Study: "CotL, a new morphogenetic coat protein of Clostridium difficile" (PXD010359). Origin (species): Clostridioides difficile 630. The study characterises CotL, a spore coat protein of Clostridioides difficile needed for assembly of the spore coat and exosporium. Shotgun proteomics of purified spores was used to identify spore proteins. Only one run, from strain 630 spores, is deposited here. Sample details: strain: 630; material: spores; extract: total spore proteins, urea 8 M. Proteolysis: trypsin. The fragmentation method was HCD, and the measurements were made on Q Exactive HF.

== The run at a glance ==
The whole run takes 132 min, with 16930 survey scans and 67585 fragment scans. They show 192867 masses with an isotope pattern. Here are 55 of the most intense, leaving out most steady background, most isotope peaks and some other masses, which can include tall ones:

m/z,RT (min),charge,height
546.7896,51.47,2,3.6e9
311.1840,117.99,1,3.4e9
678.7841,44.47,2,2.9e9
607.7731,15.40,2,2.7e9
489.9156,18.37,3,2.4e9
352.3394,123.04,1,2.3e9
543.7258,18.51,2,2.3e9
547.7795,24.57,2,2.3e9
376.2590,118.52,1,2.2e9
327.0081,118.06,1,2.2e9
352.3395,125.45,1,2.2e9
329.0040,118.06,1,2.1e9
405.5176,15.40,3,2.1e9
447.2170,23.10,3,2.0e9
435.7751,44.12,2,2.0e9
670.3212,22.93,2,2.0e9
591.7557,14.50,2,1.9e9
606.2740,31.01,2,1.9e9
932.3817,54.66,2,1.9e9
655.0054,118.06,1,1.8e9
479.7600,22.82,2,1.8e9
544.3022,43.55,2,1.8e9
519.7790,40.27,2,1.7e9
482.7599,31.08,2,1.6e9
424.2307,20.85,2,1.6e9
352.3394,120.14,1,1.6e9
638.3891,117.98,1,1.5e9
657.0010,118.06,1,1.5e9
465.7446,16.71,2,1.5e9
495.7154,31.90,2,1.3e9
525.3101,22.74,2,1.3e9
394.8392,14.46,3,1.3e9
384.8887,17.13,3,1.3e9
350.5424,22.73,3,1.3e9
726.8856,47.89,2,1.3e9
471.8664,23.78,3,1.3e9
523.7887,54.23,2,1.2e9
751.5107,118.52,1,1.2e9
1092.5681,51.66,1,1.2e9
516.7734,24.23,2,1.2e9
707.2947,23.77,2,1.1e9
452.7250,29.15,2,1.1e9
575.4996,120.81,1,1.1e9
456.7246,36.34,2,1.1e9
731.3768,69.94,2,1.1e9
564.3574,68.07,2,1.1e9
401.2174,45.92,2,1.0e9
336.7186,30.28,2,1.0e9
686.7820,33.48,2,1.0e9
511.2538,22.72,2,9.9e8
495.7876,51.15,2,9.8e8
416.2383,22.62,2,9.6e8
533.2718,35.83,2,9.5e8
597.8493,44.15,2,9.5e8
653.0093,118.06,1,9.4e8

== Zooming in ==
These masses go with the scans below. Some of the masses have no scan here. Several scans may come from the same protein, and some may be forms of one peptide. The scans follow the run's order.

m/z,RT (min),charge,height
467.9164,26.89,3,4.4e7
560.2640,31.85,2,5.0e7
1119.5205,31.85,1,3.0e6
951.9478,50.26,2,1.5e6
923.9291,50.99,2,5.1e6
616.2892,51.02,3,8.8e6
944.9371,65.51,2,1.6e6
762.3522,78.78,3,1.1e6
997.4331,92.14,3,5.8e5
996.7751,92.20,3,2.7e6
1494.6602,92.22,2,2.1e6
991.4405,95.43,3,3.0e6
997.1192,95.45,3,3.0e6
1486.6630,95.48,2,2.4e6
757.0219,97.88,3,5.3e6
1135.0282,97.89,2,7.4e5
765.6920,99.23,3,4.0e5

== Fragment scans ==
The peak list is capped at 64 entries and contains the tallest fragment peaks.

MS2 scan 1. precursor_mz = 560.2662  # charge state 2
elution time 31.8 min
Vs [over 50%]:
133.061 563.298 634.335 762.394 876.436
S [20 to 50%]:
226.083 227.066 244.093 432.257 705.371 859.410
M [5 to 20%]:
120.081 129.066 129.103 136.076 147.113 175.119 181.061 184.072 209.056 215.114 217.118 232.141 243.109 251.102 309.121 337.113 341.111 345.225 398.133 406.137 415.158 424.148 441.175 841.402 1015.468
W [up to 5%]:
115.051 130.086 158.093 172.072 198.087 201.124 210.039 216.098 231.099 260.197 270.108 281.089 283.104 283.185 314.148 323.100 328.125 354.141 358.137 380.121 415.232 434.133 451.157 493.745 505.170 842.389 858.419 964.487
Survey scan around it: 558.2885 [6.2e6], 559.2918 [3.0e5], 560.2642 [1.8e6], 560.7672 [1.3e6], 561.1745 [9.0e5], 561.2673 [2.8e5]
Annotated peaks: y1+ = 175.119, y2+ = 232.141, y3+ = 345.225, y4+ = 432.257, y5+ = 563.298, y6+ = 634.335, y7+ = 705.371, y8+ = 762.394, y9+ = 876.436, b2+ = 244.093, b3+ = 358.137, b4+ = 415.158, y1-NH3+ = 158.093, y2-NH3+ = 215.114, y4-NH3+ = 415.232, y9-H2O+ = 858.419, y9-NH3+ = 859.410, y10-H2O++ = 493.745, b2-H2O+ = 226.083, b2-NH3+ = 227.066, b3-NH3+ = 341.111, b4-NH3+ = 398.133, a2+ = 216.098, internal-GA = 129.066, internal-NG = 172.072, internal-SL = 201.124, internal-QN = 243.109, internal-NGAA = 314.148
Candidates, best first: {"DQNGAAMSLGR": "99%"}

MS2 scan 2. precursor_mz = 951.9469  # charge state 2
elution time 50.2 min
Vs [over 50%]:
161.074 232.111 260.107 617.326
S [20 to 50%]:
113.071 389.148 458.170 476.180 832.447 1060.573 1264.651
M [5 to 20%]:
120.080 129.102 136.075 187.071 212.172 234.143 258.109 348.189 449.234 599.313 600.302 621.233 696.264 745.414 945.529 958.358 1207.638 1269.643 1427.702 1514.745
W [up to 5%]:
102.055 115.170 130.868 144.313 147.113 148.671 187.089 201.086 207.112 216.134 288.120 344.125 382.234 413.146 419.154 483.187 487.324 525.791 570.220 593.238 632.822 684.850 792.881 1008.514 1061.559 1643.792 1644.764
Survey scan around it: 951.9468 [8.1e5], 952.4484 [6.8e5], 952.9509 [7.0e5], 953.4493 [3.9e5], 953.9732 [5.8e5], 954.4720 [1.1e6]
Annotated peaks: y1+ = 147.113, y2+ = 234.143, y3+ = 348.189, y4+ = 449.234, y6+ = 617.326, y7+ = 745.414, y8+ = 832.447, y9+ = 945.529, y10+ = 1060.573, y11+ = 1207.638, y12+ = 1264.651, y12++ = 632.822, y13+ = 1427.702, y14+ = 1514.745, y15+ = 1643.792, b2+ = 260.107, b3+ = 389.148, b4+ = 476.180, b6+ = 696.264, b8+ = 958.358, y1-H2O+ = 129.102, y2-H2O+ = 216.134, y6-H2O+ = 599.313, y6-NH3+ = 600.302, b4-H2O+ = 458.170, b5-H2O+ = 621.233, a1+ = 161.074, a2+ = 232.111, internal-AE = 201.086, internal-AES = 288.120, internal-YGFD = 483.187, immonium E = 102.055, immonium F = 120.080, immonium Y = 136.075
Candidates, best first: {"(cam)-MAESYGFDISKPATNSK": "75%", "another sequence or form": "25%"}

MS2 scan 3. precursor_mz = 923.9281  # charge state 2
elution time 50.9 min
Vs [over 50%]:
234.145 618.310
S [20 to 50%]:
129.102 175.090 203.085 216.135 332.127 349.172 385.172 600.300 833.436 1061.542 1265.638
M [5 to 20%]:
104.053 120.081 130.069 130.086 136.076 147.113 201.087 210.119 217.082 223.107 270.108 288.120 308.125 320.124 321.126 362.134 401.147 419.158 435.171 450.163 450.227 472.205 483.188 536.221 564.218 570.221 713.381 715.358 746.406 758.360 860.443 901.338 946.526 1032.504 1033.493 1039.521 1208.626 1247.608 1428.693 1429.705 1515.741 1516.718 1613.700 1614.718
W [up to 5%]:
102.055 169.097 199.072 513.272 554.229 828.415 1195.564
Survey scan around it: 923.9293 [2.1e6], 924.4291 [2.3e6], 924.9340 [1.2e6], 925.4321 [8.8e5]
Annotated peaks: y1+ = 147.113, y2+ = 234.145, y3+ = 349.172, y4+ = 450.227, y6+ = 618.310, y7+ = 746.406, y8+ = 833.436, y9+ = 946.526, y10+ = 1061.542, y11+ = 1208.626, y12+ = 1265.638, y13+ = 1428.693, y14+ = 1515.741, y14++ = 758.360, b2+ = 203.085, b3+ = 332.127, b4+ = 419.158, b8+ = 901.338, b15+ = 1613.700, y1-H2O+ = 129.102, y1-NH3+ = 130.086, y2-H2O+ = 216.135, y6-H2O+ = 600.300, y12-H2O+ = 1247.608, b4-H2O+ = 401.147, b5-H2O+ = 564.218, a2+ = 175.090, internal-PA = 169.097, internal-ES-H2O = 199.072, internal-AE = 201.087, internal-ES = 217.082, internal-AES-H2O = 270.108, internal-AES = 288.120, internal-SYG = 308.125, internal-GFD = 320.124, internal-PATN(deam) = 385.172, internal-PATN(deam)S = 472.205, internal-YGFD = 483.188, immonium E = 102.055, immonium M = 104.053, immonium F = 120.081, immonium Y = 136.076, y13+ iso1 = 1429.705
Candidates, best first: {"MAESYGFDISKPATN(deam)SK": "99%"}

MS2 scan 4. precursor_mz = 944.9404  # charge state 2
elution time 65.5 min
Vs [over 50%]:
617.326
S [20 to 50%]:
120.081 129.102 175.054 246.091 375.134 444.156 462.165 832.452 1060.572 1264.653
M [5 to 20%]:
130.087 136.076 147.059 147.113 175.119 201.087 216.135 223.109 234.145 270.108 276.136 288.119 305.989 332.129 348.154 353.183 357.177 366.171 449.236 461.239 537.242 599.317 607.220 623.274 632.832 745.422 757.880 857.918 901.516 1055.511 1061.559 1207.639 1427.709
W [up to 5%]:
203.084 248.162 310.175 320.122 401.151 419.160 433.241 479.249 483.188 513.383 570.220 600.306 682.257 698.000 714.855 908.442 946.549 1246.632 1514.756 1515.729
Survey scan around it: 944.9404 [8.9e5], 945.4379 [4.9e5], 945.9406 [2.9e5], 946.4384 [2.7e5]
Annotated peaks: y1+ = 147.113, y2+ = 234.145, y4+ = 449.236, y6+ = 617.326, y7+ = 745.422, y8+ = 832.452, y10+ = 1060.572, y11+ = 1207.639, y12+ = 1264.653, y12++ = 632.832, y13+ = 1427.709, y14+ = 1514.756, y14++ = 757.880, y16++ = 857.918, b1+ = 175.054, b2+ = 246.091, b3+ = 375.134, b4+ = 462.165, b6+ = 682.257, y1-H2O+ = 129.102, y1-NH3+ = 130.087, y2-H2O+ = 216.135, y6-H2O+ = 599.317, y6-NH3+ = 600.306, y12-H2O+ = 1246.632, b4-H2O+ = 444.156, b5-H2O+ = 607.220, a1+ = 147.059, internal-AE = 201.087, internal-AES-H2O = 270.108, internal-AES = 288.119, internal-GFD = 320.122, internal-YGFD = 483.188, immonium F = 120.081, immonium Y = 136.076
Candidates, best first: {"(carb)-MAESYGFDISKPATNSK": "90%"}

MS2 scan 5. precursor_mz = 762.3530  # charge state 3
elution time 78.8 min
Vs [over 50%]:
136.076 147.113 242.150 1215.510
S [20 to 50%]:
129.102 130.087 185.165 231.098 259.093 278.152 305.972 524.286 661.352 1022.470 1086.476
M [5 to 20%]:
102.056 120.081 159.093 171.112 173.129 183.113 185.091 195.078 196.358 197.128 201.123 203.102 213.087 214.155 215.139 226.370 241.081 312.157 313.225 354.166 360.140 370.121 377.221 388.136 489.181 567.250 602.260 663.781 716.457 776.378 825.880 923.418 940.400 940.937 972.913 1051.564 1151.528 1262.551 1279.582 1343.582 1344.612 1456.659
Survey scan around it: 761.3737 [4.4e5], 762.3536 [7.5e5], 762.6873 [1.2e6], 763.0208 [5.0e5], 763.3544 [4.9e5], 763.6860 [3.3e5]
Annotated peaks: y1+ = 147.113, y2+ = 278.152, y3+ = 377.221, y4+ = 524.286, y5+ = 661.352, y6+ = 776.378, y7+ = 923.418, y8+ = 1086.476, y9+ = 1215.510, y10+ = 1343.582, y11+ = 1456.659, y15++ = 972.913, y16++ = 1022.470, b3+ = 242.150, y1-H2O+ = 129.102, y1-NH3+ = 130.087, y10-CH4SO+ = 1279.582, y10-NH3++ = 663.781, b12-H2O+ = 1344.612, a3+ = 214.155, internal-GI = 171.112, internal-VT-CO = 173.129, internal-VT-H2O = 183.113, internal-VT = 201.123, internal-TE-CO = 203.102, internal-TE-H2O = 213.087, internal-TE = 231.098, internal-EE-H2O = 241.081, internal-EE = 259.093, internal-TEE = 360.140, internal-EEE = 388.136, internal-TEEE = 489.181, immonium E = 102.056, immonium F = 120.081, immonium Y = 136.076
Candidates, best first: {"AGIVTEEELQEYM(ox)DHFVMK": "99%"}

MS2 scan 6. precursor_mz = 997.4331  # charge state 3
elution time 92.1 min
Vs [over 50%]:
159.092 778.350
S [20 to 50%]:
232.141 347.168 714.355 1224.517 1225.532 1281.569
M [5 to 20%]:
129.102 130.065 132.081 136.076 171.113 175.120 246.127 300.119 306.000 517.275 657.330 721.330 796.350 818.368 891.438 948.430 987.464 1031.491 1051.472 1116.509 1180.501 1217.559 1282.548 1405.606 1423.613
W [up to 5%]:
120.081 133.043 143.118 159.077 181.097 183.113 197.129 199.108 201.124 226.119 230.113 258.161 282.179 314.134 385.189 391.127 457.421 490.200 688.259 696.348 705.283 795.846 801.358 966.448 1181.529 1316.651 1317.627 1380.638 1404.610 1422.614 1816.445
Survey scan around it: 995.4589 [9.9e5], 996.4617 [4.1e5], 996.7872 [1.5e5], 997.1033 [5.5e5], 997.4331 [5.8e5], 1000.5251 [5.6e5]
Annotated peaks: y1+ = 175.120, y2+ = 232.141, y3+ = 347.168, y5+ = 517.275, y7+ = 721.330, y8+ = 778.350, y9+ = 891.438, y10+ = 1051.472, y11+ = 1180.501, y12+ = 1281.569, y13+ = 1380.638, b2+ = 199.108, b3+ = 314.134, b6+ = 705.283, b7+ = 818.368, b11+ = 1224.517, b13+ = 1422.614, y7-CH4SO+ = 657.330, y8-CH4SO+ = 714.355, y10-CH4SO+ = 987.464, y11-CH4SO+ = 1116.509, y12-CH4SO+ = 1217.559, b2-H2O+ = 181.097, b6-NH3+ = 688.259, b13-H2O+ = 1404.610, b13-NH3+ = 1405.606, a2+ = 171.113, internal-VT-H2O = 183.113, internal-VT = 201.124, internal-PTW = 385.189, internal-TEC(cam) = 391.127, internal-VTEC(cam) = 490.200, immonium F = 120.081, immonium C(cam) = 133.043, immonium Y = 136.076, immonium W = 159.092, b13+ iso1 = 1423.613
Candidates, best first: {"TPDYNNLFSGDPTWVTEC(cam)IGGM(ox)GIDGR selected as M+2": "90%"}

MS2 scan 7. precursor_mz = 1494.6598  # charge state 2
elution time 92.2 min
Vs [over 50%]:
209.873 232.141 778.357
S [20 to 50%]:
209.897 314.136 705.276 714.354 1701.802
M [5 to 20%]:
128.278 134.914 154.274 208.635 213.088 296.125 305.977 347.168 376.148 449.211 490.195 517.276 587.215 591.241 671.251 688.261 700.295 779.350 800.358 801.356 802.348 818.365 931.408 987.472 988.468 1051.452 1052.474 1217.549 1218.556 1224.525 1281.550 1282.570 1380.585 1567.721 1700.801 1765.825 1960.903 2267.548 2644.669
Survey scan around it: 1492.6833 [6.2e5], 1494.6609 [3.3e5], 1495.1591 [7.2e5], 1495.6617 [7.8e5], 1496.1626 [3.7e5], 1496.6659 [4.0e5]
Annotated peaks: y2+ = 232.141, y3+ = 347.168, y5+ = 517.276, y8+ = 778.357, y10+ = 1051.452, y12+ = 1281.550, b3+ = 314.136, b5+ = 591.241, b6+ = 705.276, b7+ = 818.365, b9+ = 1052.474, b11+ = 1224.525, y8-CH4SO+ = 714.354, y10-CH4SO+ = 987.472, y16-CH4SO+ = 1700.801, y17-H2O++ = 931.408, b3-H2O+ = 296.125, b6-NH3+ = 688.261, b7-H2O+ = 800.358, b7-NH3+ = 801.356, internal-PD = 213.088, internal-PDY = 376.148, internal-PDYN = 490.195, y10-CH4SO+ iso1 = 988.468
Candidates, best first: {"TPDYNNLFSGDPTWVTEC(cam)IGGM(ox)GIDGR": "90%"}

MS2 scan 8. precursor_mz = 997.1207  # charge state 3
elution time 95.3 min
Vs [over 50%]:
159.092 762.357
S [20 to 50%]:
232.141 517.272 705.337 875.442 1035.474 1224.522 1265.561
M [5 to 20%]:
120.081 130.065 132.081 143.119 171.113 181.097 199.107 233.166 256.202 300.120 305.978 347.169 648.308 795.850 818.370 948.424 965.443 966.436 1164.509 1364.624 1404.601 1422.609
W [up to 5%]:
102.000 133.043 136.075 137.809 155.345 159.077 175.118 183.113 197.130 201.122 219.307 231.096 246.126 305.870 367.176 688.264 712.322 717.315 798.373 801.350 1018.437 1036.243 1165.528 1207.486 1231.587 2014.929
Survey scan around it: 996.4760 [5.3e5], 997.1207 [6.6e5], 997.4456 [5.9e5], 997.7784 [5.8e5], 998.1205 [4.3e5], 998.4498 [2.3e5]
Annotated peaks: y1+ = 175.118, y2+ = 232.141, y3+ = 347.169, y5+ = 517.272, y6+ = 648.308, y7+ = 705.337, y8+ = 762.357, y9+ = 875.442, y10+ = 1035.474, y11+ = 1164.509, y12+ = 1265.561, y13+ = 1364.624, b2+ = 199.107, b7+ = 818.370, b8+ = 965.443, b11+ = 1224.522, b13+ = 1422.609, y10-NH3+ = 1018.437, b2-H2O+ = 181.097, b6-NH3+ = 688.264, b7-NH3+ = 801.350, b8-NH3+ = 948.424, b11-NH3+ = 1207.486, b13-H2O+ = 1404.601, a2+ = 171.113, internal-VT-H2O = 183.113, internal-VT = 201.122, internal-TE = 231.096, immonium F = 120.081, immonium C(cam) = 133.043, immonium Y = 136.075, immonium W = 159.092
Candidates, best first: {"TPDYNNLFSGDPTW(ox)VTEC(cam)IGGMGIDGR selected as M+1": "90%"}

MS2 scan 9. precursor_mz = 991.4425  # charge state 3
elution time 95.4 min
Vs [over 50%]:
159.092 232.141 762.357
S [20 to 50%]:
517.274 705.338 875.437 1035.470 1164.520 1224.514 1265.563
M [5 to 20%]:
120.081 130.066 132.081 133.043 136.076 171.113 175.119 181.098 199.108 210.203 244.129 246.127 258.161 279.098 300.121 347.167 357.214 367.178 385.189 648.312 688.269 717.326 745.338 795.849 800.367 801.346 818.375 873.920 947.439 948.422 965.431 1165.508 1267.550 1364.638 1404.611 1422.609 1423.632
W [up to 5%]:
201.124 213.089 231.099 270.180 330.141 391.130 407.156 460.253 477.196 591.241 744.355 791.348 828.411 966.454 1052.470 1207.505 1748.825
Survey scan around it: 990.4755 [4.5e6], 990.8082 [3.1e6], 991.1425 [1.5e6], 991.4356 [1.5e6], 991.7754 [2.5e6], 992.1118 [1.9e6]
Compared with scan 7, the neutral mass is about 16.00 Da lighter. Shared peaks include scan 7's b5+, b7+, b9+, b11+, y2+, y3+ and y5+. Moved by the same mass: that scan's y8+ to 762.357, y10+ to 1035.470, y12+ to 1265.563.
Annotated peaks: y1+ = 175.119, y2+ = 232.141, y3+ = 347.167, y4+ = 460.253, y5+ = 517.274, y6+ = 648.312, y7+ = 705.338, y8+ = 762.357, y9+ = 875.437, y10+ = 1035.470, y11+ = 1164.520, y12+ = 1265.563, y13+ = 1364.638, y16+ = 1748.825, b2+ = 199.108, b4+ = 477.196, b5+ = 591.241, b7+ = 818.375, b8+ = 965.431, b9+ = 1052.470, b11+ = 1224.514, b13+ = 1422.609, y3-NH3+ = 330.141, y8-H2O+ = 744.355, y8-NH3+ = 745.338, b2-H2O+ = 181.098, b6-NH3+ = 688.269, b7-H2O+ = 800.367, b7-NH3+ = 801.346, b8-H2O+ = 947.439, b8-NH3+ = 948.422, b11-NH3+ = 1207.505, b13-H2O+ = 1404.611, a2+ = 171.113, internal-VT = 201.124, internal-PD = 213.089, internal-TE = 231.099, internal-DY = 279.098, internal-PTW-H2O = 367.178, internal-PTW = 385.189, internal-TEC(cam) = 391.130, internal-FSGD = 407.156, internal-PDYNNL = 717.326, immonium F = 120.081, immonium C(cam) = 133.043, immonium Y = 136.076, immonium W = 159.092
Candidates, best first: {"TPDYNNLFSGDPTWVTEC(cam)IGGMGIDGR": "99%"}

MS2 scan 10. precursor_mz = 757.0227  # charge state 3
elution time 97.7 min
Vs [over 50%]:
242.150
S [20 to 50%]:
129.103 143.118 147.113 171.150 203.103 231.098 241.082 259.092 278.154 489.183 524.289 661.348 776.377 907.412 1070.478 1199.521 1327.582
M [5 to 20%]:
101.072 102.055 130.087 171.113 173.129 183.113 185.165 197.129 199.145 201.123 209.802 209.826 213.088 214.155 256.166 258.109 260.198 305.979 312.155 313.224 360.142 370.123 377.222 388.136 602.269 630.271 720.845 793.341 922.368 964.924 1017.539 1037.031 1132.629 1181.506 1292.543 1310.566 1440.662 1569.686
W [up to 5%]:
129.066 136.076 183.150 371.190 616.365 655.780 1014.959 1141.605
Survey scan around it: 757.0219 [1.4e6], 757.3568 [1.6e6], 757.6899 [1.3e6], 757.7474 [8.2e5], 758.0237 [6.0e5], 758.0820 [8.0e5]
Compared with scan 5, the neutral mass is about 15.99 Da lighter. Recurring here: that scan's b3+, y1+, y2+, y3+, y4+, y5+ and y6+. Shifted by that mass: that scan's y7+ to 907.412, y8+ to 1070.478, y9+ to 1199.521, y10+ to 1327.582, y11+ to 1440.662.
Annotated peaks: y1+ = 147.113, y2+ = 278.154, y3+ = 377.222, y4+ = 524.289, y5+ = 661.348, y6+ = 776.377, y7+ = 907.412, y8+ = 1070.478, y9+ = 1199.521, y10+ = 1327.582, y11+ = 1440.662, y11++ = 720.845, y15++ = 964.924, b2+ = 129.066, b3+ = 242.150, y1-H2O+ = 129.103, y1-NH3+ = 130.087, y9-H2O+ = 1181.506, y10-NH3+ = 1310.566, y10-NH3++ = 655.780, a2+ = 101.072, a3+ = 214.155, internal-GI-CO = 143.118, internal-GI = 171.113, internal-VT-CO = 173.129, internal-VT-H2O = 183.113, internal-VT = 201.123, internal-TE-CO = 203.103, internal-TE-H2O = 213.088, internal-TE = 231.098, internal-EE-H2O = 241.082, internal-QE = 258.109, internal-EE = 259.092, internal-TEE = 360.142, internal-EEE-H2O = 370.123, internal-ELQ = 371.190, internal-EEE = 388.136, internal-TEEE = 489.183, immonium E = 102.055, immonium Y = 136.076
Candidates, best first: {"AGIVTEEELQEYMDHFVMK": "99%"}
Apparently also in the isolation window: VVGITEKGELDLC(cam)QLENILK/3 at m/z 757.75, with b2+ = 199.145, b3+ = 256.166, y2+ = 260.198, y5+ = 616.365, y8+ = 1017.539, b11+ = 1141.605

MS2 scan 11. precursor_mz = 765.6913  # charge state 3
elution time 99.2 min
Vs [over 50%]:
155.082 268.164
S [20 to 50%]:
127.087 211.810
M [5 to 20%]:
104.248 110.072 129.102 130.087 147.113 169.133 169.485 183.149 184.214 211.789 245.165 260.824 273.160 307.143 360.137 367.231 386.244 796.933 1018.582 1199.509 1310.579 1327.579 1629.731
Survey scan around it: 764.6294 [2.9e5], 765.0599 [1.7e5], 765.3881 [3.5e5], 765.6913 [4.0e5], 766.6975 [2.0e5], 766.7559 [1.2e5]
Annotated peaks: y1+ = 147.113, y9+ = 1199.509, y10+ = 1327.579, b2+ = 155.082, b3+ = 268.164, b4+ = 367.231, y1-H2O+ = 129.102, y1-NH3+ = 130.087, a2+ = 127.087, internal-TEE = 360.137, immonium H = 110.072
Candidates, best first: {"(+26)-AGIVTEEELQEYMDHFVMK": "40%", "another sequence or form": "60%"}

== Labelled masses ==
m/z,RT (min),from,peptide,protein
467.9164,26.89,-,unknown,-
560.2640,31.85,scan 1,DQNGAAMSLGR,plfB
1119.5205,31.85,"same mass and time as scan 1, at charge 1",DQNGAAMSLGR,plfB
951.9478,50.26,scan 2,(cam)-MAESYGFDISKPATNSK (uncertain),"plfB, if the peptide is right"
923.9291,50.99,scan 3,MAESYGFDISKPATN(deam)SK,plfB
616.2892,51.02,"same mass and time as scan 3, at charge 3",MAESYGFDISKPATN(deam)SK,plfB
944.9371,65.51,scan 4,(carb)-MAESYGFDISKPATNSK,plfB
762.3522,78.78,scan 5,AGIVTEEELQEYM(ox)DHFVMK,plfB
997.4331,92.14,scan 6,TPDYNNLFSGDPTWVTEC(cam)IGGM(ox)GIDGR selected as M+2,plfB
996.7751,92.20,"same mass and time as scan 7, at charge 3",TPDYNNLFSGDPTWVTEC(cam)IGGM(ox)GIDGR,plfB
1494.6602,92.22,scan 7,TPDYNNLFSGDPTWVTEC(cam)IGGM(ox)GIDGR,plfB
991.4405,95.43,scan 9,TPDYNNLFSGDPTWVTEC(cam)IGGMGIDGR,plfB
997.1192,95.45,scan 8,TPDYNNLFSGDPTW(ox)VTEC(cam)IGGMGIDGR selected as M+1,plfB
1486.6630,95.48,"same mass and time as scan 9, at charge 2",TPDYNNLFSGDPTWVTEC(cam)IGGMGIDGR,plfB
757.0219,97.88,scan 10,AGIVTEEELQEYMDHFVMK,plfB
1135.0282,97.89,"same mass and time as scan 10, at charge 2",AGIVTEEELQEYMDHFVMK,plfB
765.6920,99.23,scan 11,(+26)-AGIVTEEELQEYMDHFVMK (only a guess),"plfB, if the peptide is right"

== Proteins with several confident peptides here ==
- Scans 1, 3, 4, 5, 6, 7, 8, 9 and 10: 4 peptides of Formate acetyltransferase (plfB, Q189V5). These scans cover residues 225-241, 257-267, 282-300 and 309-335 of its 743 residues. Scans 2 and 11 may belong here too.